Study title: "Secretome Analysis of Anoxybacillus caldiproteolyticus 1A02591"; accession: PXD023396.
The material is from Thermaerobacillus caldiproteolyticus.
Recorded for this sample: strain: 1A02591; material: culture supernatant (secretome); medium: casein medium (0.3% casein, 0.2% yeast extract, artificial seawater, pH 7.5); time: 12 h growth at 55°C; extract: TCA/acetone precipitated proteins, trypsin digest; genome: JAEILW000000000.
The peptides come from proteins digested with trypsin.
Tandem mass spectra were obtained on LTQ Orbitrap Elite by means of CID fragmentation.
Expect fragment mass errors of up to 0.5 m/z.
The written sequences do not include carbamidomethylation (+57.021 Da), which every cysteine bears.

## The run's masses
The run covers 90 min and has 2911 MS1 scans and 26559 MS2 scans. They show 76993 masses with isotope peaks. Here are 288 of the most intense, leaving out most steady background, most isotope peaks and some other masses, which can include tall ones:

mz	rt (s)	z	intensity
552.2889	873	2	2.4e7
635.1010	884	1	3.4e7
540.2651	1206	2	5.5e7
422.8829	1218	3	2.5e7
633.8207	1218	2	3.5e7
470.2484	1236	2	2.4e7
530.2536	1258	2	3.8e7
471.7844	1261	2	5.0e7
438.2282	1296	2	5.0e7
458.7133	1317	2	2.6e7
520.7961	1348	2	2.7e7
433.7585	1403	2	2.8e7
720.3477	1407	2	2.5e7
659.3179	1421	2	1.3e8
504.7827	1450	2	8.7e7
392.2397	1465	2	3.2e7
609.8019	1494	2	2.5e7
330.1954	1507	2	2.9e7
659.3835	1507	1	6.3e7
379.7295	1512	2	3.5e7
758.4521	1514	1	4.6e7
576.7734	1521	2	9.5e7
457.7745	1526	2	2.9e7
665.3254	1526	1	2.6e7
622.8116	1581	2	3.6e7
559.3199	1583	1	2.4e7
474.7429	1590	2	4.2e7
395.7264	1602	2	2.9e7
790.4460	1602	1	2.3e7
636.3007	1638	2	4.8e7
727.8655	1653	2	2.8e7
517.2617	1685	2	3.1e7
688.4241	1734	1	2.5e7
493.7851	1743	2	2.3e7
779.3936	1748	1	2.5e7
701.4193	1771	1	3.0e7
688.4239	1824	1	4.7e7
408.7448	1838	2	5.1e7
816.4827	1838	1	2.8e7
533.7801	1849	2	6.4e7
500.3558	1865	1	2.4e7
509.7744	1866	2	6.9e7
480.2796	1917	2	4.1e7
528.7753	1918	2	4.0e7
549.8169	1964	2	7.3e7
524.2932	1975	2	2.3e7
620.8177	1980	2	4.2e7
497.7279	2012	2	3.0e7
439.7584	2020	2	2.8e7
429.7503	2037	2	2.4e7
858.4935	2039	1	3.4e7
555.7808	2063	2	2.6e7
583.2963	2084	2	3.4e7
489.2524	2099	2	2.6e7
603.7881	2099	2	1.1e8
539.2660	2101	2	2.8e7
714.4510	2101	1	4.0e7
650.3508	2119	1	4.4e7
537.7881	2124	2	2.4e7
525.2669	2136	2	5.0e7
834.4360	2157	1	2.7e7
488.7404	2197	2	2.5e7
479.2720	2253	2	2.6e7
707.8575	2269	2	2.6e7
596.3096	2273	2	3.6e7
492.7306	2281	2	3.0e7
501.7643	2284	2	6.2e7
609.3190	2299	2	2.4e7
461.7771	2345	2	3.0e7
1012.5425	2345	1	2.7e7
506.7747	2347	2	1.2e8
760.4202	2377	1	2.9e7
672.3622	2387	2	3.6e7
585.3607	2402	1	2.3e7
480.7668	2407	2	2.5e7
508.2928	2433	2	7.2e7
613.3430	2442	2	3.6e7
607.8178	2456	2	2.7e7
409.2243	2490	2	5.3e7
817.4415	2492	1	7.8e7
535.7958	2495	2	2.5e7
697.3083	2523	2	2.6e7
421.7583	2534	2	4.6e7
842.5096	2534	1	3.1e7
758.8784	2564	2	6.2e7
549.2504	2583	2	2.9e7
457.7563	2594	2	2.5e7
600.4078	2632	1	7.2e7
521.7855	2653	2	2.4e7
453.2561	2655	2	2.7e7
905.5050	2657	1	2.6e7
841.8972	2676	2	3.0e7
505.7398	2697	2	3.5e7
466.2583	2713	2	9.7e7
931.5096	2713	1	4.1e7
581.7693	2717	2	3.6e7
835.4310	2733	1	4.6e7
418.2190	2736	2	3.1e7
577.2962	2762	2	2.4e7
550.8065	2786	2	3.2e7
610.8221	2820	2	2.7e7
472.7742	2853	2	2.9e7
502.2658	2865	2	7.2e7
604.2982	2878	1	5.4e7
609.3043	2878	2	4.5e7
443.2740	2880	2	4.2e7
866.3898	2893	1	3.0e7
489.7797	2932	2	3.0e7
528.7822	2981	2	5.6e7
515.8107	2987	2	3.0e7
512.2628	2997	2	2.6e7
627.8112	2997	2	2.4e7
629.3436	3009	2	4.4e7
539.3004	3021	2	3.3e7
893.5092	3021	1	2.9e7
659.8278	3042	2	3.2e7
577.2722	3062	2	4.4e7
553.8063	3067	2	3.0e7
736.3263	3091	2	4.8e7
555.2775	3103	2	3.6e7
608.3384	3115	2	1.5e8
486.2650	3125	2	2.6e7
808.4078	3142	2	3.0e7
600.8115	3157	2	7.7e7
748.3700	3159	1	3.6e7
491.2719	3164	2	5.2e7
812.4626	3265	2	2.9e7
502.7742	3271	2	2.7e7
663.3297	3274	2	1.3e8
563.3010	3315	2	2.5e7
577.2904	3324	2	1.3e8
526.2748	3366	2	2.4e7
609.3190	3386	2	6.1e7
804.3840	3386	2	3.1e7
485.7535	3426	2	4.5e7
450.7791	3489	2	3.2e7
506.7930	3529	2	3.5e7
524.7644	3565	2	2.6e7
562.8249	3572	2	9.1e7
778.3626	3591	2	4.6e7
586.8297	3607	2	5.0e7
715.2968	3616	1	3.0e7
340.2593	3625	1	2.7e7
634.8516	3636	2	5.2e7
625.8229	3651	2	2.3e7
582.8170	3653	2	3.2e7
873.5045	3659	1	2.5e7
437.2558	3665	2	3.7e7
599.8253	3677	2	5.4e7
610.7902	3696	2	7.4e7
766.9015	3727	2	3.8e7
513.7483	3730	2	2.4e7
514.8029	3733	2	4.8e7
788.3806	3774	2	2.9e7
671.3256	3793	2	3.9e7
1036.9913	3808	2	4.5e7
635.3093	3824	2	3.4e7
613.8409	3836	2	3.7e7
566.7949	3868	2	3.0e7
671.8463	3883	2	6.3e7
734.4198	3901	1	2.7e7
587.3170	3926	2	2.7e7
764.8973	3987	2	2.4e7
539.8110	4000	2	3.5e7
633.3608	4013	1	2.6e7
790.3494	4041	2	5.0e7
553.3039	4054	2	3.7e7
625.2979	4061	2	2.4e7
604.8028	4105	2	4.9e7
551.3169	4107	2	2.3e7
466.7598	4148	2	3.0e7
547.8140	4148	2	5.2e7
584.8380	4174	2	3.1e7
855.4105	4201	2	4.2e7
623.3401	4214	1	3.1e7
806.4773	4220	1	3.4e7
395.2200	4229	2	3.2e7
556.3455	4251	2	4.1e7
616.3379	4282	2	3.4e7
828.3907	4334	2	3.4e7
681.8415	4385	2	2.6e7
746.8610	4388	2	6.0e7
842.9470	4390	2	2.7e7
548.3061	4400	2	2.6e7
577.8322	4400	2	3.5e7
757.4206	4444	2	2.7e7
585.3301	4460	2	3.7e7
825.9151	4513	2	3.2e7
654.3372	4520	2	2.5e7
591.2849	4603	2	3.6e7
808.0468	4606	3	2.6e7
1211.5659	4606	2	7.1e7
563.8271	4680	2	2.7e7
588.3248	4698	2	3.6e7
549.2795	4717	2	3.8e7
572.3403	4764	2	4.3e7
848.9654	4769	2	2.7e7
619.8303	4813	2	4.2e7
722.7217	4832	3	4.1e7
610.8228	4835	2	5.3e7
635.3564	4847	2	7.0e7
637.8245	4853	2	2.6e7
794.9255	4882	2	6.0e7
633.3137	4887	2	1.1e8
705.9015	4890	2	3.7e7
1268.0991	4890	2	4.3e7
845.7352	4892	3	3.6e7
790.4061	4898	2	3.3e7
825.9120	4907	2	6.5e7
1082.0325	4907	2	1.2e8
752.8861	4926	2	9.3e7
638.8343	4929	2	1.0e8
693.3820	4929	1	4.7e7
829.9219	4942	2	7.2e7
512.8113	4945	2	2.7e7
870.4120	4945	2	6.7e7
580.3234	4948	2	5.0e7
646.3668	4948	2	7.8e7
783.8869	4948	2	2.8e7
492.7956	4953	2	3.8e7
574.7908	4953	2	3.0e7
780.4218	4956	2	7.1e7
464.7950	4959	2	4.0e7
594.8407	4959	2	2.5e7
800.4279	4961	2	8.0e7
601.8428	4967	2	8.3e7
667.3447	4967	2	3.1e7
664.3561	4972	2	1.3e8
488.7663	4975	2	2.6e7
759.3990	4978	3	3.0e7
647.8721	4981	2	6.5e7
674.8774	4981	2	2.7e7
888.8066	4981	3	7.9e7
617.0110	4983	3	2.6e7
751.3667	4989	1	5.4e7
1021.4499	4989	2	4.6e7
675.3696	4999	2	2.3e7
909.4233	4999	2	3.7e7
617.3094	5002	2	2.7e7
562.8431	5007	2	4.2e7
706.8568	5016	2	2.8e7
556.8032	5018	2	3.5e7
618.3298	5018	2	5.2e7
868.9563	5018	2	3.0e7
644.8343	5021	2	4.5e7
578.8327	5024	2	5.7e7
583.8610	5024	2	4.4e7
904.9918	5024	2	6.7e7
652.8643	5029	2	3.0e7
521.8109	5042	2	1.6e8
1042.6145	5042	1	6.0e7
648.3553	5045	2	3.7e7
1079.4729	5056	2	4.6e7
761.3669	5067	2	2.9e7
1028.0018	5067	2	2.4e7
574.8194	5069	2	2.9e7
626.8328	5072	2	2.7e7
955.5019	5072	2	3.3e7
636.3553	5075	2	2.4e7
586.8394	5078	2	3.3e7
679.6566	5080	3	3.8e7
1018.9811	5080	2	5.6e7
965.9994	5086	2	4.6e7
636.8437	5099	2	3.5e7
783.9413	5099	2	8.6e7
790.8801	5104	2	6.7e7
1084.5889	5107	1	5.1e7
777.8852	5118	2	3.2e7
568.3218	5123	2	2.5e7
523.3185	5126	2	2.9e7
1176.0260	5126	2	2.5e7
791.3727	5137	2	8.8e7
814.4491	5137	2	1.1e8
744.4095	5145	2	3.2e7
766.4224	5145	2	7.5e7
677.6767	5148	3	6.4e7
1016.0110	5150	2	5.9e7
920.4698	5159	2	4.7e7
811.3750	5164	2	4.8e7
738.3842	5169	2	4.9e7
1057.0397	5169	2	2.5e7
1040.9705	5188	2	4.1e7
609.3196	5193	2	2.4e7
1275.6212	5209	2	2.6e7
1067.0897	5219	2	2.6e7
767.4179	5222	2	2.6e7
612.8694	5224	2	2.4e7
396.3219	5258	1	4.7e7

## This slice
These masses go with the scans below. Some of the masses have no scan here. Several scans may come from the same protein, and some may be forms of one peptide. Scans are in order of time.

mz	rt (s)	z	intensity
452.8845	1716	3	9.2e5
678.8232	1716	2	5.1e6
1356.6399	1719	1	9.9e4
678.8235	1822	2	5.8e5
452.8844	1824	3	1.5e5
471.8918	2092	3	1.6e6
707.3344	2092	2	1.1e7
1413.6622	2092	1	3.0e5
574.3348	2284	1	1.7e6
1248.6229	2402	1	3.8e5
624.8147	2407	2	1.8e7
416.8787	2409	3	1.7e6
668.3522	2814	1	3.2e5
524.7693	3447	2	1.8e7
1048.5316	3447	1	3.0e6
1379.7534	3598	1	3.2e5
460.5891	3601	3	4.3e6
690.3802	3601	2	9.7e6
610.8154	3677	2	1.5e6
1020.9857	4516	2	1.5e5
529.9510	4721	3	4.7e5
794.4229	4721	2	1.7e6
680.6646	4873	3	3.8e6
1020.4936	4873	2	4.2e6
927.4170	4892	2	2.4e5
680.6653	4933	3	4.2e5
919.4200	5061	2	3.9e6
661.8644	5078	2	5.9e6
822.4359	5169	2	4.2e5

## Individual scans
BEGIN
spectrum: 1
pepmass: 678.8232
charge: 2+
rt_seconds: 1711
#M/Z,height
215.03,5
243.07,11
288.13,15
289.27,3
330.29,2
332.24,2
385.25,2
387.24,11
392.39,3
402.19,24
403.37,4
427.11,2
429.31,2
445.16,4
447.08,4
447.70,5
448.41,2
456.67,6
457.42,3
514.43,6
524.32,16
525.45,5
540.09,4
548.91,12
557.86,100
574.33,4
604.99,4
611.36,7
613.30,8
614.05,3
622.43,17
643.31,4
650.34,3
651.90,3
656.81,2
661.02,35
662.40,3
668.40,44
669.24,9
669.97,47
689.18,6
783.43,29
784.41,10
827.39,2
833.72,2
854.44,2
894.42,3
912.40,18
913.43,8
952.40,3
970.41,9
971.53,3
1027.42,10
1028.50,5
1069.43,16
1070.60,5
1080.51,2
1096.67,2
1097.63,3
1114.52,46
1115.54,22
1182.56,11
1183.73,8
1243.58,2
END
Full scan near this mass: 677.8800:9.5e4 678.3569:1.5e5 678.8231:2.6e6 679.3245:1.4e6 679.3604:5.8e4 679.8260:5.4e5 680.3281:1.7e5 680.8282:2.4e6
Assigned peaks:
m/z 288.13: y2
m/z 387.24: y3
m/z 524.32: y4
m/z 611.36: y5
m/z 668.40: y6
m/z 783.43: y7
m/z 392.39: y7++
m/z 912.40: y8
m/z 1027.42: y9
m/z 514.43: y9++
m/z 1114.52: y10
m/z 557.86: y10++
m/z 1243.58: y11
m/z 622.43: y11++
m/z 243.07: b2
m/z 330.29: b3
m/z 445.16: b4
m/z 574.33: b5
m/z 689.18: b6
m/z 970.41: b9
m/z 1069.43: b10
m/z 1182.56: b11
m/z 650.34: y6-H2O
m/z 894.42: y8-H2O
m/z 548.91: y10-H2O++
m/z 427.11: b4-H2O
m/z 952.40: b9-H2O
m/z 669.97: prec-H2O++
m/z 525.45: y4 iso1
m/z 669.24: y6 iso1
m/z 784.41: y7 iso1
m/z 913.43: y8 iso1
m/z 971.53: b9 iso1
m/z 1028.50: y9 iso1
m/z 1070.60: b10 iso1
m/z 1115.54: y10 iso1
m/z 1183.73: b11 iso1
Peptide call: LESDEDGSHVIR
Conf.: firm, 99%

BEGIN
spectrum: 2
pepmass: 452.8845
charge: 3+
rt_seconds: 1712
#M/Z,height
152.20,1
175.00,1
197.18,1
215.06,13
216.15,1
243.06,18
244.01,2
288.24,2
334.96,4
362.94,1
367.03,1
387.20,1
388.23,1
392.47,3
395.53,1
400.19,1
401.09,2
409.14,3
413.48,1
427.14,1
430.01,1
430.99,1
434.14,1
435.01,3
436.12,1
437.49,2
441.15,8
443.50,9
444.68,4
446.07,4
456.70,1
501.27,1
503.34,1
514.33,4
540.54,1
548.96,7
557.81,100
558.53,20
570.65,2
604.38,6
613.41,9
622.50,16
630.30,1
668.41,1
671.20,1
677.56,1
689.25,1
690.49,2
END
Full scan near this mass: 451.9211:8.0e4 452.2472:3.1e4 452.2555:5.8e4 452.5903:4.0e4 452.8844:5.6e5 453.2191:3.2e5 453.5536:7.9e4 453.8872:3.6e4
Same neutral mass as scan 1, at another charge and at about the same time. The peaks in common include scan 1's b2, y7++, y9++, y10++ and y11++.
Assigned peaks:
m/z 334.96: y6++
m/z 392.47: y7++
m/z 514.33: y9++
m/z 557.81: y10++
m/z 622.50: y11++
m/z 243.06: b2
m/z 548.96: y10-H2O++
m/z 613.41: y11-H2O++
m/z 215.06: a2
Peptide call: LESDEDGSHVIR
Conf.: firm, 99%

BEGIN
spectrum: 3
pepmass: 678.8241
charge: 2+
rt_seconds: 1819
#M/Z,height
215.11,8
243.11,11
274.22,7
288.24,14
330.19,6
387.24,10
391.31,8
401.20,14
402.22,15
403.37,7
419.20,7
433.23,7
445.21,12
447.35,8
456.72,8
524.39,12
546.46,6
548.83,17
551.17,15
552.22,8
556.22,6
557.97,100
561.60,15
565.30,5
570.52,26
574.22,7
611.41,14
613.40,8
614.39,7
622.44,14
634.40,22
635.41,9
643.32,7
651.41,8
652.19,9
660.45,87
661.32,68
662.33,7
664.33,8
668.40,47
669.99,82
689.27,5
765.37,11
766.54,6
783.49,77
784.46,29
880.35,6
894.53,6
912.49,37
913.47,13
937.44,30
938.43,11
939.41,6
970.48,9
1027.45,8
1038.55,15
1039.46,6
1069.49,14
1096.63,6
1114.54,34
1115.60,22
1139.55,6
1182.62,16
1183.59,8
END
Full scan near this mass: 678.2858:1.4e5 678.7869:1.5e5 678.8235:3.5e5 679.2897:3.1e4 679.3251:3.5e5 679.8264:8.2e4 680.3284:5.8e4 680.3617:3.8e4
The same precursor as scan 1, but 2 min later. Recurring here: scan 1's y5, y6, y7, y8, y9, y10, y10++ and y11++.
Assigned peaks:
m/z 288.24: y2
m/z 387.24: y3
m/z 524.39: y4
m/z 611.41: y5
m/z 668.40: y6
m/z 783.49: y7
m/z 912.49: y8
m/z 456.72: y8++
m/z 1027.45: y9
m/z 1114.54: y10
m/z 557.97: y10++
m/z 622.44: y11++
m/z 243.11: b2
m/z 330.19: b3
m/z 445.21: b4
m/z 574.22: b5
m/z 689.27: b6
m/z 970.48: b9
m/z 1069.49: b10
m/z 1182.62: b11
m/z 651.41: y6-NH3
m/z 765.37: y7-H2O
m/z 894.53: y8-H2O
m/z 1096.63: y10-H2O
m/z 548.83: y10-H2O++
m/z 613.40: y11-H2O++
m/z 556.22: b5-H2O
m/z 215.11: a2
m/z 669.99: prec-H2O++
m/z 766.54: y7-H2O iso1
m/z 784.46: y7 iso1
m/z 913.47: y8 iso1
m/z 1115.60: y10 iso1
m/z 1183.59: b11 iso1
Peptide call: LESDEDGSHVIR
Conf.: firm, 99%

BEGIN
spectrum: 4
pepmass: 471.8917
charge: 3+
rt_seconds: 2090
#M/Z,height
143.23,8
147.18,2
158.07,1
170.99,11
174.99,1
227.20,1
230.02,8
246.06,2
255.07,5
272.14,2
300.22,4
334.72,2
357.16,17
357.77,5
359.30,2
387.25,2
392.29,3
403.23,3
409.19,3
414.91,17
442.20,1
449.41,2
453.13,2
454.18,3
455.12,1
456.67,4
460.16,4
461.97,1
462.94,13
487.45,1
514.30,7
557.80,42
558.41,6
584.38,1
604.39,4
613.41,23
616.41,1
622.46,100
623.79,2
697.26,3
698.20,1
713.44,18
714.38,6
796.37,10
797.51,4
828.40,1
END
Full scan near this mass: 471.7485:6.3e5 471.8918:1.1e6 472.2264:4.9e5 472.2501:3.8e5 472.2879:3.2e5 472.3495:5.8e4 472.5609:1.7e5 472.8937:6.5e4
Compared with scan 3, the neutral mass is about 57.02 Da heavier. Recurring here: that scan's y8++, y10++ and y11++. Shifted by that mass: that scan's b2 to 300.22 (b3 here).
Assigned peaks:
m/z 334.72: y6++
m/z 392.29: y7++
m/z 456.67: y8++
m/z 557.80: y10++
m/z 622.46: y11++
m/z 170.99: b2
m/z 300.22: b3
m/z 143.23: a2
m/z 272.14: a3
m/z 613.41: y11-H2O++ or b6-H2O
Peptide call: GLESDEDGSHVIR
Conf.: firm, 99%

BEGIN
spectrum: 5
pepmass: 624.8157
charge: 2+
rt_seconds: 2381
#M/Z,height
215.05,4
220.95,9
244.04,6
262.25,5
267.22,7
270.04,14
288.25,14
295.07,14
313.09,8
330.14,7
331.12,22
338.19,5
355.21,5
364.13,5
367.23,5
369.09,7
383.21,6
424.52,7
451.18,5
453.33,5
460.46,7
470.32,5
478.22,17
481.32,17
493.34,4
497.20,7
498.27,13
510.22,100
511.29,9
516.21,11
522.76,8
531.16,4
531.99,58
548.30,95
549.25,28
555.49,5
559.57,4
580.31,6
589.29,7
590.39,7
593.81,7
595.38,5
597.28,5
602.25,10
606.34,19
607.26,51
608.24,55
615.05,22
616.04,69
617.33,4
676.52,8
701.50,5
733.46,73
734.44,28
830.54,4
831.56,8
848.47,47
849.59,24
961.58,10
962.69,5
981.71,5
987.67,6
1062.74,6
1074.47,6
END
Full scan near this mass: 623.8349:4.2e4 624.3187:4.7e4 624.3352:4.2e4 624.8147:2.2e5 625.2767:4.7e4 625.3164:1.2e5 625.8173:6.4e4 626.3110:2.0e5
Assigned peaks:
m/z 451.18: y3
m/z 548.30: y4
m/z 676.52: y5
m/z 733.46: y6
m/z 367.23: y6++
m/z 848.47: y7
m/z 961.58: y8
m/z 481.32: y8++
m/z 1062.74: y9
m/z 531.99: y9++
m/z 288.25: b3
m/z 516.21: b5
m/z 701.50: b7
m/z 1074.47: b10
m/z 830.54: y7-H2O
m/z 270.04: b3-H2O
m/z 383.21: b4-H2O
m/z 498.27: b5-H2O
m/z 616.04: prec-H2O++
m/z 549.25: y4 iso1
m/z 734.44: y6 iso1
m/z 849.59: y7 iso1
m/z 962.69: y8 iso1
Peptide call: GETLDGKPFER
Conf.: firm, 99%

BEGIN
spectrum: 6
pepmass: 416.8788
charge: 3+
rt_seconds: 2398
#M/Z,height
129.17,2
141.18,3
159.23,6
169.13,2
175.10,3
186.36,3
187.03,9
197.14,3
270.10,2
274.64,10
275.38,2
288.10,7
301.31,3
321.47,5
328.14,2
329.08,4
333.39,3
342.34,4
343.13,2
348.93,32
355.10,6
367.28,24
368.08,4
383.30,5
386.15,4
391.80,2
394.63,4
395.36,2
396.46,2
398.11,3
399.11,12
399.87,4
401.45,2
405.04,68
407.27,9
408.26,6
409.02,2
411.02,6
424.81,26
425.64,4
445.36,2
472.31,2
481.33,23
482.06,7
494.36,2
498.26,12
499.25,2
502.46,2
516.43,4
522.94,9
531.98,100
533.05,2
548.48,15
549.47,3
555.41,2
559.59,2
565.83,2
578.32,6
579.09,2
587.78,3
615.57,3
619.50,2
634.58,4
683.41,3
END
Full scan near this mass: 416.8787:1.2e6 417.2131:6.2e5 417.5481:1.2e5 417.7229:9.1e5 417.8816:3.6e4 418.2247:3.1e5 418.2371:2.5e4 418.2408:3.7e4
Same neutral mass as scan 5, in a different charge state and at about the same time. Shared peaks include scan 5's b3, y4, y6++, y8++ and y9++.
Assigned peaks:
m/z 175.10: y1
m/z 548.48: y4
m/z 274.64: y4++
m/z 367.28: y6++
m/z 424.81: y7++
m/z 481.33: y8++
m/z 531.98: y9++
m/z 187.03: b2
m/z 288.10: b3
m/z 522.94: y9-H2O++
m/z 270.10: b3-H2O
m/z 498.26: b5-H2O
m/z 499.25: b5-H2O iso1
m/z 549.47: y4 iso1
Peptide call: GETLDGKPFER
Conf.: firm, 99%

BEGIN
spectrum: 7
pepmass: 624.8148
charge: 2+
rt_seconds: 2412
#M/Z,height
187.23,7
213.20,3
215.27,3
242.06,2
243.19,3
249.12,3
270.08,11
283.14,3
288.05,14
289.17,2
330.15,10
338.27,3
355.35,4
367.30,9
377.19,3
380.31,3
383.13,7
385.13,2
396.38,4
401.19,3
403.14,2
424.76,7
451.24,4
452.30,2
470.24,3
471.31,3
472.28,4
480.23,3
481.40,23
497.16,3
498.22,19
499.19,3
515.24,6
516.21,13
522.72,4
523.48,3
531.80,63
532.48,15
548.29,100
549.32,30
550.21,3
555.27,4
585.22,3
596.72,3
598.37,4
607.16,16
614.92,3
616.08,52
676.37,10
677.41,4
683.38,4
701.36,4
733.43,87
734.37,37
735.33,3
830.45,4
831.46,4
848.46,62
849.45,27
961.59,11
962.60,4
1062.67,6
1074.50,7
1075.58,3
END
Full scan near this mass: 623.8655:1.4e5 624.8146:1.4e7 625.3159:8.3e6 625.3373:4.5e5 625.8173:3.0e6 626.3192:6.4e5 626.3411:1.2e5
The same neutral mass as scan 6, in a different charge state and at about the same time. Shared peaks include that scan's b2, b3, y4, y6++, y7++, y8++ and y9++.
Assigned peaks:
m/z 451.24: y3
m/z 548.29: y4
m/z 676.37: y5
m/z 733.43: y6
m/z 367.30: y6++
m/z 848.46: y7
m/z 424.76: y7++
m/z 961.59: y8
m/z 481.40: y8++
m/z 1062.67: y9
m/z 531.80: y9++
m/z 187.23: b2
m/z 288.05: b3
m/z 401.19: b4
m/z 516.21: b5
m/z 701.36: b7
m/z 1074.50: b10
m/z 830.45: y7-H2O
m/z 831.46: y7-NH3
m/z 270.08: b3-H2O
m/z 383.13: b4-H2O
m/z 498.22: b5-H2O
m/z 555.27: b6-H2O
m/z 683.38: b7-H2O
m/z 616.08: prec-H2O++
m/z 499.19: b5-H2O iso1
m/z 549.32: y4 iso1
m/z 677.41: y5 iso1
m/z 734.37: y6 iso1
m/z 849.45: y7 iso1
m/z 962.60: y8 iso1
m/z 1075.58: b10 iso1
Peptide call: GETLDGKPFER
Conf.: firm, 99%

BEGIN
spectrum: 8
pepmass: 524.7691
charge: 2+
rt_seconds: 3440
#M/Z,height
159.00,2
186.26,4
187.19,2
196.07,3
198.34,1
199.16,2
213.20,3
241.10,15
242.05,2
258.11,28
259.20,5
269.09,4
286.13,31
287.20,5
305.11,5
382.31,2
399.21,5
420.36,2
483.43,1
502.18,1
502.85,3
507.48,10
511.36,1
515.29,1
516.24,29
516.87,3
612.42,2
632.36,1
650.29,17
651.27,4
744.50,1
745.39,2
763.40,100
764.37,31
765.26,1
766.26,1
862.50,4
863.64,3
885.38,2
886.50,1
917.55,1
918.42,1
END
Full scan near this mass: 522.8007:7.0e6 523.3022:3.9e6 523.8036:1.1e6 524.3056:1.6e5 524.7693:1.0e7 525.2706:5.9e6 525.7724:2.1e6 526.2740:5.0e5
Assigned peaks:
m/z 305.11: y3
m/z 650.29: y6
m/z 763.40: y7
m/z 862.50: y8
m/z 286.13: b2
m/z 399.21: b3
m/z 745.39: y7-H2O
m/z 269.09: b2-NH3
m/z 885.38: b8-NH3
m/z 258.11: a2
m/z 651.27: y6 iso1
m/z 764.37: y7 iso1
m/z 863.64: y8 iso1
m/z 886.50: b8-NH3 iso1
Peptide call: WVIETDGTK
Conf.: firm, 99%

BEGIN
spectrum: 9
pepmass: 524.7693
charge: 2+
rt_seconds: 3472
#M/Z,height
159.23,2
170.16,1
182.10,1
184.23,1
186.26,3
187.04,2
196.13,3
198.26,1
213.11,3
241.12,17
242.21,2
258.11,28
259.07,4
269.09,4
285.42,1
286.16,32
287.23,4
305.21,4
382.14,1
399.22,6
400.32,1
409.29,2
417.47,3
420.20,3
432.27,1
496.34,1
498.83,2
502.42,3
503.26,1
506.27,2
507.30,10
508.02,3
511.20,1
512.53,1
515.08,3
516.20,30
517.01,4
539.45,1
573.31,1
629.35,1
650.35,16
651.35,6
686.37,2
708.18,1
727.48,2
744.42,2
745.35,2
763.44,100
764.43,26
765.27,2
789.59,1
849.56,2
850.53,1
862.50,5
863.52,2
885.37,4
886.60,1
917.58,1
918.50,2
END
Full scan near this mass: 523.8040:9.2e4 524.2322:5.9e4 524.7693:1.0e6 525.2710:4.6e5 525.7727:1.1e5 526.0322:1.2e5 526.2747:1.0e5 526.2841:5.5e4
The same precursor as scan 8. Recurring here: that scan's b2, b3, y3, y6, y7 and y8.
Assigned peaks:
m/z 305.21: y3
m/z 420.20: y4
m/z 650.35: y6
m/z 763.44: y7
m/z 862.50: y8
m/z 286.16: b2
m/z 399.22: b3
m/z 745.35: y7-H2O
m/z 258.11: a2
m/z 516.20: prec-H2O++
m/z 400.32: b3 iso1
m/z 651.35: y6 iso1
m/z 764.43: y7 iso1
m/z 863.52: y8 iso1
Peptide call: WVIETDGTK
Conf.: firm, 99%

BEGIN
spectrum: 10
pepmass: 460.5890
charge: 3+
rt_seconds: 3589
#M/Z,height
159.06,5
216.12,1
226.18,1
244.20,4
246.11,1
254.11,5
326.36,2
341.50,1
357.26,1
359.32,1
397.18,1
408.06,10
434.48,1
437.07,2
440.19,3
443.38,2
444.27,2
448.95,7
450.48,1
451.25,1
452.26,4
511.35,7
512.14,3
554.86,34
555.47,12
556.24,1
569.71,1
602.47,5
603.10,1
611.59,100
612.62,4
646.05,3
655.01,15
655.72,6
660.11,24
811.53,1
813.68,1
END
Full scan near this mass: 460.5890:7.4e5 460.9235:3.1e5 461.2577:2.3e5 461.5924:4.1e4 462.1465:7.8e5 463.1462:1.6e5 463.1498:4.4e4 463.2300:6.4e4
Assigned peaks:
m/z 511.35: y9++
m/z 554.86: y10++
m/z 611.59: y11++
m/z 655.01: y12++
m/z 159.06: b2
m/z 602.47: y11-H2O++
m/z 646.05: y12-H2O++
m/z 254.11: b3-H2O
Peptide call: ASLSAHDEIVIPK
Conf.: firm, 99%

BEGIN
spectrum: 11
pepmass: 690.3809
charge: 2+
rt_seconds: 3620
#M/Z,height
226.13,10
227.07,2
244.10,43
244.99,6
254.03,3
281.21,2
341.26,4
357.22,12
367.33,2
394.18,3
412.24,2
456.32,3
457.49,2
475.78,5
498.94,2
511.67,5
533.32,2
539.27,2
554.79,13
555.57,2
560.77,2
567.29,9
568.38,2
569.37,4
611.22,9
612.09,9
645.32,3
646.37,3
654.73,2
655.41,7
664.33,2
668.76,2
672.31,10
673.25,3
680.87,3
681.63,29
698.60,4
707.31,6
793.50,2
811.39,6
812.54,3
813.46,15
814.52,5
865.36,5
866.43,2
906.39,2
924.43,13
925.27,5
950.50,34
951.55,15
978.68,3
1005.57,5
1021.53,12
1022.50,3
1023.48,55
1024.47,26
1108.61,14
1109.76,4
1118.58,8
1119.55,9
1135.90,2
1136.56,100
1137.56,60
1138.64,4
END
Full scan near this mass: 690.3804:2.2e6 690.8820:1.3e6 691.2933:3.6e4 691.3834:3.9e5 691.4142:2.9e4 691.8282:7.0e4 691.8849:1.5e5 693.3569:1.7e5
Assigned peaks:
m/z 357.22: y3
m/z 456.32: y4
m/z 569.37: y5
m/z 813.46: y7
m/z 950.50: y8
m/z 475.78: y8++
m/z 1021.53: y9
m/z 1108.61: y10
m/z 554.79: y10++
m/z 611.22: y11++
m/z 567.29: b6
m/z 811.39: b8
m/z 924.43: b9
m/z 1023.48: b10
m/z 1136.56: b11
m/z 226.13: y2-H2O
m/z 254.03: b3-H2O
m/z 412.24: b5-H2O
m/z 664.33: b7-H2O
m/z 906.39: b9-H2O
m/z 1005.57: b10-H2O
m/z 1118.58: b11-H2O
m/z 1119.55: b11-NH3
m/z 244.10: y2 or a3
m/z 681.63: prec-H2O++
m/z 568.38: b6 iso1
m/z 812.54: b8 iso1
m/z 814.52: y7 iso1
m/z 925.27: b9 iso1
m/z 951.55: y8 iso1
m/z 1022.50: y9 iso1
m/z 1024.47: b10 iso1
m/z 1109.76: y10 iso1
m/z 1137.56: b11 iso1
Peptide call: ASLSAHDEIVIPK
Conf.: firm, 99%

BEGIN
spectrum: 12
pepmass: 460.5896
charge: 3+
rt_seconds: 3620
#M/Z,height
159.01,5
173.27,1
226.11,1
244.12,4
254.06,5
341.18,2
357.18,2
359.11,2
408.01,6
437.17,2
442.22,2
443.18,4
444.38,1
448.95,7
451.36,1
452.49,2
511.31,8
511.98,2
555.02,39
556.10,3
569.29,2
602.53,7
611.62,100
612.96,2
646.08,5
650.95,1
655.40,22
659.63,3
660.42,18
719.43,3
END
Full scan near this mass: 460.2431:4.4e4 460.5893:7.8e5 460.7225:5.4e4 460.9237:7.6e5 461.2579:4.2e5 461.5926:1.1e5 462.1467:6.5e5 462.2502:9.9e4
Same precursor as scan 10. The peaks in common include that scan's b2, y9++, y10++ and y11++.
Assigned peaks:
m/z 511.31: y9++
m/z 555.02: y10++
m/z 611.62: y11++
m/z 408.01: y11+++
m/z 159.01: b2
m/z 359.11: b4
m/z 254.06: b3-H2O
Peptide call: ASLSAHDEIVIPK
Conf.: firm, 99%

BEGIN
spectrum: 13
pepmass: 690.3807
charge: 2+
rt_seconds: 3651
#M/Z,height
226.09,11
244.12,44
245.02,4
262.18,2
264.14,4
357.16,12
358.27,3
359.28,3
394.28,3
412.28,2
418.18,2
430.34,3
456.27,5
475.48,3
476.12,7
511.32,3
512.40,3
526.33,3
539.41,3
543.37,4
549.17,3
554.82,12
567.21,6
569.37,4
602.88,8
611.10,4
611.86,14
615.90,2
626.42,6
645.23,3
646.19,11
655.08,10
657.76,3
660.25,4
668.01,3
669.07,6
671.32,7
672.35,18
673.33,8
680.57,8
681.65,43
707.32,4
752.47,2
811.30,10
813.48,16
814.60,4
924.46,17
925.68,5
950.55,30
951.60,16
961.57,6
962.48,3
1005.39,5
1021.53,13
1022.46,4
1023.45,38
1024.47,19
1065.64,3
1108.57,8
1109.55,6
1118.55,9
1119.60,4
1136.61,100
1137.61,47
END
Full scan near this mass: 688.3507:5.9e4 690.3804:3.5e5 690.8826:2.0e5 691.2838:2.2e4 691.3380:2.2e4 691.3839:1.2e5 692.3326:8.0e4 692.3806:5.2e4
Same precursor as scan 11. Shared peaks include that scan's y3, y4, y5, y7, y8, y9, y10 and y10++.
Assigned peaks:
m/z 357.16: y3
m/z 456.27: y4
m/z 569.37: y5
m/z 813.48: y7
m/z 950.55: y8
m/z 1021.53: y9
m/z 511.32: y9++
m/z 1108.57: y10
m/z 554.82: y10++
m/z 655.08: y12++
m/z 430.34: b5
m/z 567.21: b6
m/z 811.30: b8
m/z 924.46: b9
m/z 1023.45: b10
m/z 1136.61: b11
m/z 226.09: y2-H2O
m/z 412.28: b5-H2O
m/z 549.17: b6-H2O
m/z 1005.39: b10-H2O
m/z 1118.55: b11-H2O
m/z 244.12: y2 or a3
m/z 681.65: prec-H2O++
m/z 358.27: y3 iso1
m/z 814.60: y7 iso1
m/z 951.60: y8 iso1
m/z 1022.46: y9 iso1
m/z 1024.47: b10 iso1
m/z 1109.55: y10 iso1
m/z 1119.60: b11-H2O iso1
m/z 1137.61: b11 iso1
Peptide call: ASLSAHDEIVIPK
Conf.: firm, 99%

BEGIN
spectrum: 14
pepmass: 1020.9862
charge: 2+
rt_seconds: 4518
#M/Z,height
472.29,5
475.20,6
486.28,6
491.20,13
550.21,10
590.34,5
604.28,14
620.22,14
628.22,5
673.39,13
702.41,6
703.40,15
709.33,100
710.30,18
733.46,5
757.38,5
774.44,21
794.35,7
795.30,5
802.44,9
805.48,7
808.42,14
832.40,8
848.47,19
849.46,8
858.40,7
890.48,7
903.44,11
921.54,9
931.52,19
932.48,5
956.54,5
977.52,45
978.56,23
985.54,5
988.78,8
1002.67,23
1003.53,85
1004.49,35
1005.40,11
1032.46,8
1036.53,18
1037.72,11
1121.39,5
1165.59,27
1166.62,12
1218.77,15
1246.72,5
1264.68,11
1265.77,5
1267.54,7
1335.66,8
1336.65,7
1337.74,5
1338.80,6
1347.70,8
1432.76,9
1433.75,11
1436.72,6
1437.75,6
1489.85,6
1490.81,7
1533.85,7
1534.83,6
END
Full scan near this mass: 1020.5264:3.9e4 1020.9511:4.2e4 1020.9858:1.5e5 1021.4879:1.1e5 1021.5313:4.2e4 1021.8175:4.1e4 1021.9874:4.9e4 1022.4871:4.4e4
Assigned peaks:
m/z 475.20: y4
m/z 604.28: y5
m/z 703.40: y6
m/z 774.44: y7
m/z 921.54: y8
m/z 1036.53: y9
m/z 1165.59: y10
m/z 1264.68: y11
m/z 1335.66: y12
m/z 1436.72: y13
m/z 1267.54: b12
m/z 1437.75: b14
m/z 757.38: y7-NH3
m/z 903.44: y8-H2O
m/z 1246.72: y11-H2O
m/z 858.40: b9-H2O
m/z 848.47: a9
m/z 977.52: a10
m/z 1037.72: y9 iso1
m/z 1166.62: y10 iso1
m/z 1265.77: y11 iso1
m/z 1336.65: y12 iso1
Peptide call: GGSFQQTAVEN(+0.98)FAVESNVR
Conf.: firm, 99%

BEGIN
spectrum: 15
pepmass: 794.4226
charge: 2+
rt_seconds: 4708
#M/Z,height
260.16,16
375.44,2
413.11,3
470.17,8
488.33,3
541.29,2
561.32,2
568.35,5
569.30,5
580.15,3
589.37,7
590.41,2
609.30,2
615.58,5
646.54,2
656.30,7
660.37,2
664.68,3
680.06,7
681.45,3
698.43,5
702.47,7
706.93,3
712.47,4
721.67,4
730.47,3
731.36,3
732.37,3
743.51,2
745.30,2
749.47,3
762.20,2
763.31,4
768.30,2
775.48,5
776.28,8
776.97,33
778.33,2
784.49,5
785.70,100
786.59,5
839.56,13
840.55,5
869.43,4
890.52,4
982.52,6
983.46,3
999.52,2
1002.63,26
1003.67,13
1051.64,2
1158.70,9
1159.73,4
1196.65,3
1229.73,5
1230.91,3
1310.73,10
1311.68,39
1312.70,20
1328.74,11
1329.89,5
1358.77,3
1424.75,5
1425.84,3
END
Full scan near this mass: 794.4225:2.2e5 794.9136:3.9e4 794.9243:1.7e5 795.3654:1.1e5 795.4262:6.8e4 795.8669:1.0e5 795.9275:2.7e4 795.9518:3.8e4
Assigned peaks:
m/z 260.16: y2
m/z 488.33: y4
m/z 589.37: y5
m/z 702.47: y6
m/z 839.56: y7
m/z 1002.63: y8
m/z 1158.70: y10
m/z 1229.73: y11
m/z 615.58: y11++
m/z 1358.77: y12
m/z 680.06: y12++
m/z 730.47: y13++
m/z 749.47: b7
m/z 999.52: b9
m/z 1328.74: b12
m/z 413.11: b4-NH3
m/z 470.17: b5-NH3
m/z 568.35: b6-H2O
m/z 732.37: b7-NH3
m/z 869.43: b8-NH3
m/z 982.52: b9-NH3
m/z 1196.65: b11-NH3
m/z 1310.73: b12-H2O
m/z 1311.68: b12-NH3
m/z 1424.75: b13-NH3
m/z 785.70: prec-H2O++
m/z 590.41: y5 iso1
m/z 840.55: y7 iso1
m/z 983.46: b9-NH3 iso1
m/z 1003.67: y8 iso1
m/z 1159.73: y10 iso1
m/z 1230.91: y11 iso1
m/z 1312.70: b12-NH3 iso1
m/z 1329.89: b12 iso1
m/z 1425.84: b13-NH3 iso1
Peptide call: QTEAGVYHLTLDIK
Conf.: firm, 99%

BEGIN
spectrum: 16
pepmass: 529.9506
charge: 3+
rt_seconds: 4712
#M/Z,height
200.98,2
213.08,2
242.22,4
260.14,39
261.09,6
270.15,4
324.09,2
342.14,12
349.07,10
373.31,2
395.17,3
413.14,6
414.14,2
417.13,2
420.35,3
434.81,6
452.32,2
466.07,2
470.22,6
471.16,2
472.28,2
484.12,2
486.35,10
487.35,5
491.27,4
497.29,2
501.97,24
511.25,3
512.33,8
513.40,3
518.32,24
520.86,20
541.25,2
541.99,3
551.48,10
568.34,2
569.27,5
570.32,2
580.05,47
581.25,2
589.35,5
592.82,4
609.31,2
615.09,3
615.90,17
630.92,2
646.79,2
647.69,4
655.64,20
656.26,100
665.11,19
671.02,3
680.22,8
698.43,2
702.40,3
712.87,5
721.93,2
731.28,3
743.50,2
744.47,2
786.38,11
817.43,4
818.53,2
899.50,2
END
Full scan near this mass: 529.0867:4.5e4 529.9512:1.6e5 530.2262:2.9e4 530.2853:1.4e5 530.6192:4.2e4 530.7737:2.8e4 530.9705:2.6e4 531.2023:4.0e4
Same neutral mass as scan 15, in a different charge state and at about the same time. The peaks in common include that scan's y2, y5 and y6.
Assigned peaks:
m/z 260.14: y2
m/z 589.35: y5
m/z 702.40: y6
m/z 420.35: y7++
m/z 501.97: y8++
m/z 551.48: y9++
m/z 580.05: y10++
m/z 665.11: b12++
m/z 242.22: y2-H2O
m/z 342.14: b3-NH3
m/z 413.14: b4-NH3
m/z 568.34: b6-H2O
m/z 569.27: b6-NH3
m/z 656.26: b12-H2O++ or b12-NH3++
m/z 414.14: b4-NH3 iso1
m/z 570.32: b6-NH3 iso1
Peptide call: QTEAGVYHLTLDIK
Conf.: firm, 99%

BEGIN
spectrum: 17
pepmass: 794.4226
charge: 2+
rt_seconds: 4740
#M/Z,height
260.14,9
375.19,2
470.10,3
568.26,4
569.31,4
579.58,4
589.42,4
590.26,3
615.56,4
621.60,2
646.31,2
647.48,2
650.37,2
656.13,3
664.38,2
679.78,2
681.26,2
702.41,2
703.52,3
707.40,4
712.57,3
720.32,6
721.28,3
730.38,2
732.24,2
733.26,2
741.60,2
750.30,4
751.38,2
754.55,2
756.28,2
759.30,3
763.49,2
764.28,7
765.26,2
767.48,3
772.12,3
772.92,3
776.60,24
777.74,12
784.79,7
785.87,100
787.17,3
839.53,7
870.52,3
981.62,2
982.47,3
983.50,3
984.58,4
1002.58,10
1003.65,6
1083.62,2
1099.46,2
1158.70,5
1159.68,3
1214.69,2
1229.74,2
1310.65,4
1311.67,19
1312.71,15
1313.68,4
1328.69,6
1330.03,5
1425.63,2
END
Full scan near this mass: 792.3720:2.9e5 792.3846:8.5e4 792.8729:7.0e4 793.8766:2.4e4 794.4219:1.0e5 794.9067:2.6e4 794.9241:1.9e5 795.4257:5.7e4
The same precursor as scan 15. The peaks in common include scan 15's y5, y6, y7, y8, y10, y11, y11++ and y13++.
Assigned peaks:
m/z 260.14: y2
m/z 375.19: y3
m/z 589.42: y5
m/z 702.41: y6
m/z 839.53: y7
m/z 1002.58: y8
m/z 1158.70: y10
m/z 1229.74: y11
m/z 615.56: y11++
m/z 730.38: y13++
m/z 1328.69: b12
m/z 984.58: y8-H2O
m/z 568.26: b6-H2O
m/z 569.31: b6-NH3
m/z 981.62: b9-H2O
m/z 982.47: b9-NH3
m/z 1310.65: b12-H2O
m/z 1311.67: b12-NH3
m/z 785.87: prec-H2O++
m/z 1003.65: y8 iso1
m/z 1159.68: y10 iso1
m/z 1312.71: b12-NH3 iso1
Peptide call: QTEAGVYHLTLDIK
Conf.: firm, 99%

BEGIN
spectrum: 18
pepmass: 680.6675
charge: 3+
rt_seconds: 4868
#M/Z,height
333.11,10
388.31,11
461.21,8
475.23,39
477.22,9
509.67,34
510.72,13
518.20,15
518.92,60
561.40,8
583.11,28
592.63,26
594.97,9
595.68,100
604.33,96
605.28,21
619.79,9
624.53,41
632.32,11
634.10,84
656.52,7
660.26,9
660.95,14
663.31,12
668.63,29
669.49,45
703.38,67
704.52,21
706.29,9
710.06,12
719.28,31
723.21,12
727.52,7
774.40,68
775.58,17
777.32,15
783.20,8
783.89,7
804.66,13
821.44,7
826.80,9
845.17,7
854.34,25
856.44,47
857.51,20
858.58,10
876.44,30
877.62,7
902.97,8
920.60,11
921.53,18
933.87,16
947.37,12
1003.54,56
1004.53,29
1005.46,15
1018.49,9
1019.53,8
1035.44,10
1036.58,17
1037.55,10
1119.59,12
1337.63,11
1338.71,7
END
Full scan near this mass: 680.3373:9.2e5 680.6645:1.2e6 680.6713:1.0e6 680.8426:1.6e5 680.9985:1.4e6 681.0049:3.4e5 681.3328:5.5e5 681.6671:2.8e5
Compared with scan 14, the neutral mass is about 0.98 Da lighter. Recurring here: that scan's y4, y5, y6, y7 and y8.
Assigned peaks:
m/z 388.31: y3
m/z 475.23: y4
m/z 604.33: y5
m/z 703.38: y6
m/z 774.40: y7
m/z 921.53: y8
m/z 461.21: y8++
m/z 1035.44: y9
m/z 518.20: y9++
m/z 583.11: y10++
m/z 632.32: y11++
m/z 477.22: b5
m/z 706.29: b7
m/z 777.32: b8
m/z 876.44: b9
m/z 1119.59: b11
m/z 634.10: b12++
m/z 1337.63: b13
m/z 669.49: b13++
m/z 719.28: b14++
m/z 826.80: b16++
m/z 1018.49: y9-NH3
m/z 704.52: y6 iso1
m/z 775.58: y7 iso1
m/z 877.62: b9 iso1
m/z 1338.71: b13 iso1
Peptide call: GGSFQQTAVENFAVESNVR
Conf.: firm, 99%

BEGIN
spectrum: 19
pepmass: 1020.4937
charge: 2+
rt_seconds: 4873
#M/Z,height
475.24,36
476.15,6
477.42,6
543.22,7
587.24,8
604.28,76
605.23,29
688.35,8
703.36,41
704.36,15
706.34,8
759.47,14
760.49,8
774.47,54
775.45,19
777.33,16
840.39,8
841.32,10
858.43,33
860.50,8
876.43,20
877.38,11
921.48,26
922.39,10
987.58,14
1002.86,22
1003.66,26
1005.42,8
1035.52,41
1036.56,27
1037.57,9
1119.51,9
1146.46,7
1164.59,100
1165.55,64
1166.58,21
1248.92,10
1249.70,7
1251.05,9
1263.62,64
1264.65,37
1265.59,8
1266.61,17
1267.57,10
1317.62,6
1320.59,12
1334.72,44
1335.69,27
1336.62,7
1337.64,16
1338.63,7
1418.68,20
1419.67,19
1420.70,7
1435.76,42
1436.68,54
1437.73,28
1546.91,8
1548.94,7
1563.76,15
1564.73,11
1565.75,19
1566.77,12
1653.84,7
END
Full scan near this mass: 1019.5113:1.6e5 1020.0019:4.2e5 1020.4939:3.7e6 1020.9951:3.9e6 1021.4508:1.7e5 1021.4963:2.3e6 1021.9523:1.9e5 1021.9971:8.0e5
The same neutral mass as scan 18, at another charge and at about the same time. Shared peaks include scan 18's b11, b13, y4, y5, y6, y7, y8 and y9.
Assigned peaks:
m/z 475.24: y4
m/z 604.28: y5
m/z 703.36: y6
m/z 774.47: y7
m/z 921.48: y8
m/z 1035.52: y9
m/z 1164.59: y10
m/z 1263.62: y11
m/z 1334.72: y12
m/z 1435.76: y13
m/z 1563.76: y14
m/z 605.23: b6
m/z 706.34: b7
m/z 777.33: b8
m/z 876.43: b9
m/z 1005.42: b10
m/z 1119.51: b11
m/z 1266.61: b12
m/z 1337.64: b13
m/z 1436.68: b14
m/z 1565.75: b15
m/z 1146.46: y10-H2O
m/z 1317.62: y12-NH3
m/z 688.35: b7-H2O
m/z 759.47: b8-H2O
m/z 858.43: b9-H2O
m/z 1320.59: b13-NH3
m/z 1418.68: b14-H2O or y13-NH3
m/z 476.15: y4 iso1
m/z 704.36: y6 iso1
m/z 760.49: b8-H2O iso1
m/z 775.45: y7 iso1
m/z 877.38: b9 iso1
m/z 922.39: y8 iso1
m/z 1036.56: y9 iso1
m/z 1165.55: y10 iso1
m/z 1264.65: y11 iso1
m/z 1267.57: b12 iso1
m/z 1335.69: y12 iso1
m/z 1338.63: b13 iso1
m/z 1437.73: b14 iso1
m/z 1564.73: y14 iso1
m/z 1566.77: b15 iso1
Peptide call: GGSFQQTAVENFAVESNVR
Conf.: firm, 99%

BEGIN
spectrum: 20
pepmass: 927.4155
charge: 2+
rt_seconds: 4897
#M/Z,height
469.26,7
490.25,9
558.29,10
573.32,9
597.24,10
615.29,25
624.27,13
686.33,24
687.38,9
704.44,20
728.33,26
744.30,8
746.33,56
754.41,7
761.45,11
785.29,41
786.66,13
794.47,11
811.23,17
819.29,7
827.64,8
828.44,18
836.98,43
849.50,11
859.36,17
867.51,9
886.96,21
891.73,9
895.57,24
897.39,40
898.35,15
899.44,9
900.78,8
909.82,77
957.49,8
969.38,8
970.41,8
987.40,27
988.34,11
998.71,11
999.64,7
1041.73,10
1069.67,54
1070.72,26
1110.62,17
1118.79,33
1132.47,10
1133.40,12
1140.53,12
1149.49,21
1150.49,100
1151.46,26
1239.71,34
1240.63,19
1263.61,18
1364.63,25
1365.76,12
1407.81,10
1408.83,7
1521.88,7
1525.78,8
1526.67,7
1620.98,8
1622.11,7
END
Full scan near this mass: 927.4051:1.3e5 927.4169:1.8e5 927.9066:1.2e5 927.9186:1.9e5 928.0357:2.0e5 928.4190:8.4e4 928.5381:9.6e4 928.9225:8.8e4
Assigned peaks:
m/z 615.29: y5
m/z 744.30: y6
m/z 859.36: y7
m/z 987.40: y8
m/z 1150.49: y9
m/z 1263.61: y10
m/z 1364.63: y11
m/z 490.25: b4
m/z 704.44: b6
m/z 867.51: b7
m/z 1110.62: b9
m/z 1239.71: b10
m/z 1525.78: b13
m/z 836.98: b14++
m/z 597.24: y5-H2O
m/z 969.38: y8-H2O
m/z 1132.47: y9-H2O
m/z 573.32: b5-H2O
m/z 849.50: b7-H2O
m/z 754.41: b13-H2O++
m/z 988.34: y8 iso1
m/z 1151.46: y9 iso1
m/z 1240.63: b10 iso1
m/z 1365.76: y11 iso1
m/z 1526.67: b13 iso1
Peptide call: TFIQTIYKDEN(+0.98)GNM(+15.99)Y
Conf.: fair, 70%
Alternatives: TFIQTIYKDENGN(+0.98)M(+15.99)Y [speculative, 25%]
The peaks do not settle the modification site.

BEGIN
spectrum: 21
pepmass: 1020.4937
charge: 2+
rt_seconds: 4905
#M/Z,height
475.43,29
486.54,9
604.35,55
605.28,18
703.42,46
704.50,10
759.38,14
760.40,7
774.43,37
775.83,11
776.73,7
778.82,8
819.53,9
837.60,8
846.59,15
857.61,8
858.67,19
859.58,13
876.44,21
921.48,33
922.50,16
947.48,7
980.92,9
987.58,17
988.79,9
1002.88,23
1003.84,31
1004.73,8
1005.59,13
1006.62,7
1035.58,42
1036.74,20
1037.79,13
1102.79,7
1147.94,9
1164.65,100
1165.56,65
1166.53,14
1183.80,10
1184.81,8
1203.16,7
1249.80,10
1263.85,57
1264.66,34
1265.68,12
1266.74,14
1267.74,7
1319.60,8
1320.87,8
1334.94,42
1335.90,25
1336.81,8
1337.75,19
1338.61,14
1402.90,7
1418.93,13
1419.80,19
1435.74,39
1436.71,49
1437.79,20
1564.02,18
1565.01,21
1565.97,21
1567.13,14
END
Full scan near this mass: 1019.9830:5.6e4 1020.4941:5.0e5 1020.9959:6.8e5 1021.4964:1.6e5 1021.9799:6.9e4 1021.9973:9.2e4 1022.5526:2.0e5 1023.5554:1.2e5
The same precursor as scan 19. Recurring here: scan 19's y6, y7, y8, y9, y10, y11, y12 and y13.
Assigned peaks:
m/z 475.43: y4
m/z 604.35: y5
m/z 703.42: y6
m/z 774.43: y7
m/z 921.48: y8
m/z 1035.58: y9
m/z 1164.65: y10
m/z 1263.85: y11
m/z 1334.94: y12
m/z 1435.74: y13
m/z 846.59: y15++
m/z 605.28: b6
m/z 876.44: b9
m/z 1005.59: b10
m/z 1266.74: b12
m/z 1337.75: b13
m/z 1436.71: b14
m/z 837.60: y15-H2O++
m/z 759.38: b8-H2O
m/z 987.58: b10-H2O
m/z 1319.60: b13-H2O
m/z 704.50: y6 iso1
m/z 922.50: y8 iso1
m/z 1006.62: b10 iso1
m/z 1036.74: y9 iso1
m/z 1165.56: y10 iso1
m/z 1264.66: y11 iso1
m/z 1267.74: b12 iso1
m/z 1335.90: y12 iso1
m/z 1338.61: b13 iso1
m/z 1437.79: b14 iso1
Peptide call: GGSFQQTAVENFAVESNVR
Conf.: firm, 99%

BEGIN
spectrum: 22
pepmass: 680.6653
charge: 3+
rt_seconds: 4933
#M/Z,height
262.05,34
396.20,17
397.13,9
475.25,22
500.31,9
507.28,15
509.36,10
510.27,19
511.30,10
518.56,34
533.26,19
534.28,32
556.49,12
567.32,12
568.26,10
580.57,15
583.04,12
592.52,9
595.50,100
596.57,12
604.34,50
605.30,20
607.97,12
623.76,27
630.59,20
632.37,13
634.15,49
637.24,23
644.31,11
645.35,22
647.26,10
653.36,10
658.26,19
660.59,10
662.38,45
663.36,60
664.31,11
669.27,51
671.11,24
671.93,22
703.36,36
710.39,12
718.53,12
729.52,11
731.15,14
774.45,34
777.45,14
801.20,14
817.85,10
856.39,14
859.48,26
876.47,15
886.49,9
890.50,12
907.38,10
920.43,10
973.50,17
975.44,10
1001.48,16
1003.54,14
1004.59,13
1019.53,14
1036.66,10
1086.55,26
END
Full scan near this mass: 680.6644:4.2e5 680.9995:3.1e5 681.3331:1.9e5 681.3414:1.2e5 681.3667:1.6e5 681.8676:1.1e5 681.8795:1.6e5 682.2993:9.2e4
The same neutral mass as scan 19, at another charge. Shared peaks include scan 19's b8, b9, y4, y5, y6 and y7.
Assigned peaks:
m/z 475.25: y4
m/z 604.34: y5
m/z 703.36: y6
m/z 774.45: y7
m/z 518.56: y9++
m/z 583.04: y10++
m/z 632.37: y11++
m/z 718.53: y13++
m/z 777.45: b8
m/z 876.47: b9
m/z 634.15: b12++
m/z 669.27: b13++
Peptide call: GGSFQQTAVENFAVESNVR
Conf.: firm, 99%

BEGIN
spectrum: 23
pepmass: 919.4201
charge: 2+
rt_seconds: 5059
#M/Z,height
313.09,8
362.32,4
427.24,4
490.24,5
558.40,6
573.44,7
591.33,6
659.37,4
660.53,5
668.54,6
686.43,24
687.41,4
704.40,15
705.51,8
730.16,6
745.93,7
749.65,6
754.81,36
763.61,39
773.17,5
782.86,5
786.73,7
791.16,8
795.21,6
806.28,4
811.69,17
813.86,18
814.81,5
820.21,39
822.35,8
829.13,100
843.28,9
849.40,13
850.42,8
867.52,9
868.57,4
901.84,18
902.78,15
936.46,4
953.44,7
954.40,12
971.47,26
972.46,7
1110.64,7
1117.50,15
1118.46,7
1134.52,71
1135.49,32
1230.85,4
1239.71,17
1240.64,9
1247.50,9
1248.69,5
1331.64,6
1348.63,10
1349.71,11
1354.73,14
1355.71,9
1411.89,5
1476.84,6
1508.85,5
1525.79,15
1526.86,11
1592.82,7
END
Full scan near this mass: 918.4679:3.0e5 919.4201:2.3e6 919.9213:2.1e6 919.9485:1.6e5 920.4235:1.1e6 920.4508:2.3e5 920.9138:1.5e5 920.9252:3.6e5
Assigned peaks:
m/z 313.09: y2
m/z 427.24: y3
m/z 843.28: y7
m/z 971.47: y8
m/z 1134.52: y9
m/z 1247.50: y10
m/z 1348.63: y11
m/z 1476.84: y12
m/z 362.32: b3
m/z 490.24: b4
m/z 591.33: b5
m/z 704.40: b6
m/z 867.52: b7
m/z 1110.64: b9
m/z 1239.71: b10
m/z 1354.73: b11
m/z 1525.79: b13
m/z 763.61: b13++
m/z 829.13: b14++
m/z 953.44: y8-H2O
m/z 954.40: y8-NH3
m/z 1117.50: y9-NH3
m/z 1331.64: y11-NH3
m/z 573.44: b5-H2O
m/z 686.43: b6-H2O
m/z 1508.85: b13-NH3
m/z 705.51: b6 iso1
m/z 868.57: b7 iso1
m/z 972.46: y8 iso1
m/z 1118.46: y9-NH3 iso1
m/z 1135.49: y9 iso1
m/z 1240.64: b10 iso1
m/z 1248.69: y10 iso1
m/z 1355.71: b11 iso1
m/z 1526.86: b13 iso1
Peptide call: TFIQTIYKDEN(+0.98)GNMY
Conf.: firm, 98%

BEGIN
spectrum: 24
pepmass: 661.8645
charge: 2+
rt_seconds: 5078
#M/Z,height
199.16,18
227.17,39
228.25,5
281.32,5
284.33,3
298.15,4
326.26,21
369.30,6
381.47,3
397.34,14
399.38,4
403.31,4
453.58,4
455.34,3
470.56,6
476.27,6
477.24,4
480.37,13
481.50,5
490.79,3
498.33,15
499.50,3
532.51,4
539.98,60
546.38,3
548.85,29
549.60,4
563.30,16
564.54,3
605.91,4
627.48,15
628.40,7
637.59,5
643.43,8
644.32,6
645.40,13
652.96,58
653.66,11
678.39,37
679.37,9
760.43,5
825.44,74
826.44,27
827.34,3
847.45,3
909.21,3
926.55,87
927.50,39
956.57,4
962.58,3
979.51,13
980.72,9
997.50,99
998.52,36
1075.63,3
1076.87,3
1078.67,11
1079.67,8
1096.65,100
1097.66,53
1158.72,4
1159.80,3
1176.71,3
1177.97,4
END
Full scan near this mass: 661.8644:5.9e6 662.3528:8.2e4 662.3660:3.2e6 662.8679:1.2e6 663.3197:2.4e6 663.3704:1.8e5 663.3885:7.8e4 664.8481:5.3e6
Assigned peaks:
m/z 476.27: y4
m/z 563.30: y5
m/z 678.39: y6
m/z 825.44: y7
m/z 926.55: y8
m/z 997.50: y9
m/z 1096.65: y10
m/z 548.85: y10++
m/z 227.17: b2
m/z 326.26: b3
m/z 397.34: b4
m/z 498.33: b5
m/z 645.40: b6
m/z 760.43: b7
m/z 847.45: b8
m/z 962.58: b9
m/z 1075.63: b10
m/z 1176.71: b11
m/z 546.38: y5-NH3
m/z 979.51: y9-H2O
m/z 539.98: y10-H2O++
m/z 480.37: b5-H2O
m/z 627.48: b6-H2O
m/z 1158.72: b11-H2O
m/z 199.16: a2
m/z 369.30: a4
m/z 652.96: prec-H2O++
m/z 653.66: prec-NH3++
m/z 481.50: b5-H2O iso1
m/z 499.50: b5 iso1
m/z 628.40: b6-H2O iso1
m/z 679.37: y6 iso1
m/z 826.44: y7 iso1
m/z 927.50: y8 iso1
m/z 998.52: y9 iso1
m/z 1097.66: y10 iso1
m/z 1159.80: b11-H2O iso1
Peptide call: LLVATFDSDLTK
Conf.: firm, 99%

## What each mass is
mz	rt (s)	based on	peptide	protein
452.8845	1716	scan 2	LESDEDGSHVIR	Triacylglycerol esterase/lipase EstA (Alpha/beta hydrolase family) (A0A7V9Z4R9)
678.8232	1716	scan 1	LESDEDGSHVIR	Triacylglycerol esterase/lipase EstA (Alpha/beta hydrolase family) (A0A7V9Z4R9)
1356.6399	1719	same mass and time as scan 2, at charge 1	LESDEDGSHVIR	Triacylglycerol esterase/lipase EstA (Alpha/beta hydrolase family) (A0A7V9Z4R9)
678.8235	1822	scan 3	LESDEDGSHVIR	Triacylglycerol esterase/lipase EstA (Alpha/beta hydrolase family) (A0A7V9Z4R9)
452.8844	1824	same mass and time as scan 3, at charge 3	LESDEDGSHVIR	Triacylglycerol esterase/lipase EstA (Alpha/beta hydrolase family) (A0A7V9Z4R9)
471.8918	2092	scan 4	GLESDEDGSHVIR	Triacylglycerol esterase/lipase EstA (Alpha/beta hydrolase family) (A0A7V9Z4R9)
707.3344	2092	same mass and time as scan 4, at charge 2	GLESDEDGSHVIR	Triacylglycerol esterase/lipase EstA (Alpha/beta hydrolase family) (A0A7V9Z4R9)
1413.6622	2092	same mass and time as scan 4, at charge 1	GLESDEDGSHVIR	Triacylglycerol esterase/lipase EstA (Alpha/beta hydrolase family) (A0A7V9Z4R9)
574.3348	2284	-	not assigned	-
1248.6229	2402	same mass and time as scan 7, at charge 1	GETLDGKPFER	Triacylglycerol esterase/lipase EstA (Alpha/beta hydrolase family) (A0A7V9Z4R9)
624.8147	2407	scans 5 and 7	GETLDGKPFER	Triacylglycerol esterase/lipase EstA (Alpha/beta hydrolase family) (A0A7V9Z4R9)
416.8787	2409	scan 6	GETLDGKPFER	Triacylglycerol esterase/lipase EstA (Alpha/beta hydrolase family) (A0A7V9Z4R9)
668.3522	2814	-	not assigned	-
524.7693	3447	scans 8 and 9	WVIETDGTK	Triacylglycerol esterase/lipase EstA (Alpha/beta hydrolase family) (A0A7V9Z4R9)
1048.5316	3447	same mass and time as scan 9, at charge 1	WVIETDGTK	Triacylglycerol esterase/lipase EstA (Alpha/beta hydrolase family) (A0A7V9Z4R9)
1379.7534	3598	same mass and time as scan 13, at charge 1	ASLSAHDEIVIPK	Triacylglycerol esterase/lipase EstA (Alpha/beta hydrolase family) (A0A7V9Z4R9)
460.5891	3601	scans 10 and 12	ASLSAHDEIVIPK	Triacylglycerol esterase/lipase EstA (Alpha/beta hydrolase family) (A0A7V9Z4R9)
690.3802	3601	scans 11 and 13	ASLSAHDEIVIPK	Triacylglycerol esterase/lipase EstA (Alpha/beta hydrolase family) (A0A7V9Z4R9)
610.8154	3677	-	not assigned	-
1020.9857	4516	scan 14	GGSFQQTAVEN(+0.98)FAVESNVR	Triacylglycerol esterase/lipase EstA (Alpha/beta hydrolase family) (A0A7V9Z4R9)
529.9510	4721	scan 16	QTEAGVYHLTLDIK	Triacylglycerol esterase/lipase EstA (Alpha/beta hydrolase family) (A0A7V9Z4R9)
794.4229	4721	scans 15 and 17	QTEAGVYHLTLDIK	Triacylglycerol esterase/lipase EstA (Alpha/beta hydrolase family) (A0A7V9Z4R9)
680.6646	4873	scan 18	GGSFQQTAVENFAVESNVR	Triacylglycerol esterase/lipase EstA (Alpha/beta hydrolase family) (A0A7V9Z4R9)
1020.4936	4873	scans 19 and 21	GGSFQQTAVENFAVESNVR	Triacylglycerol esterase/lipase EstA (Alpha/beta hydrolase family) (A0A7V9Z4R9)
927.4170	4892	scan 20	TFIQTIYKDEN(+0.98)GNM(+15.99)Y (site uncertain)	Triacylglycerol esterase/lipase EstA (Alpha/beta hydrolase family) (A0A7V9Z4R9)
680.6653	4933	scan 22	GGSFQQTAVENFAVESNVR	Triacylglycerol esterase/lipase EstA (Alpha/beta hydrolase family) (A0A7V9Z4R9)
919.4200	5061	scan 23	TFIQTIYKDEN(+0.98)GNMY	Triacylglycerol esterase/lipase EstA (Alpha/beta hydrolase family) (A0A7V9Z4R9)
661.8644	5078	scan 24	LLVATFDSDLTK	Triacylglycerol esterase/lipase EstA (Alpha/beta hydrolase family) (A0A7V9Z4R9)
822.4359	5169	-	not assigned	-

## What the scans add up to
- Scans 1, 2, 3, 4, 5, 6, 7, 8, 9, 10, 11, 12, 13, 14, 15, 16, 17, 18, 19, 20, 21, 22, 23 and 24: 9 peptides of Triacylglycerol esterase/lipase EstA (Alpha/beta hydrolase family) (HNR31_000822, A0A7V9Z4R9, Thermaerobacillus caldiproteolyticus). These scans cover residues 300-331, 401-412, 425-433 and 466-518 of its 518 residues.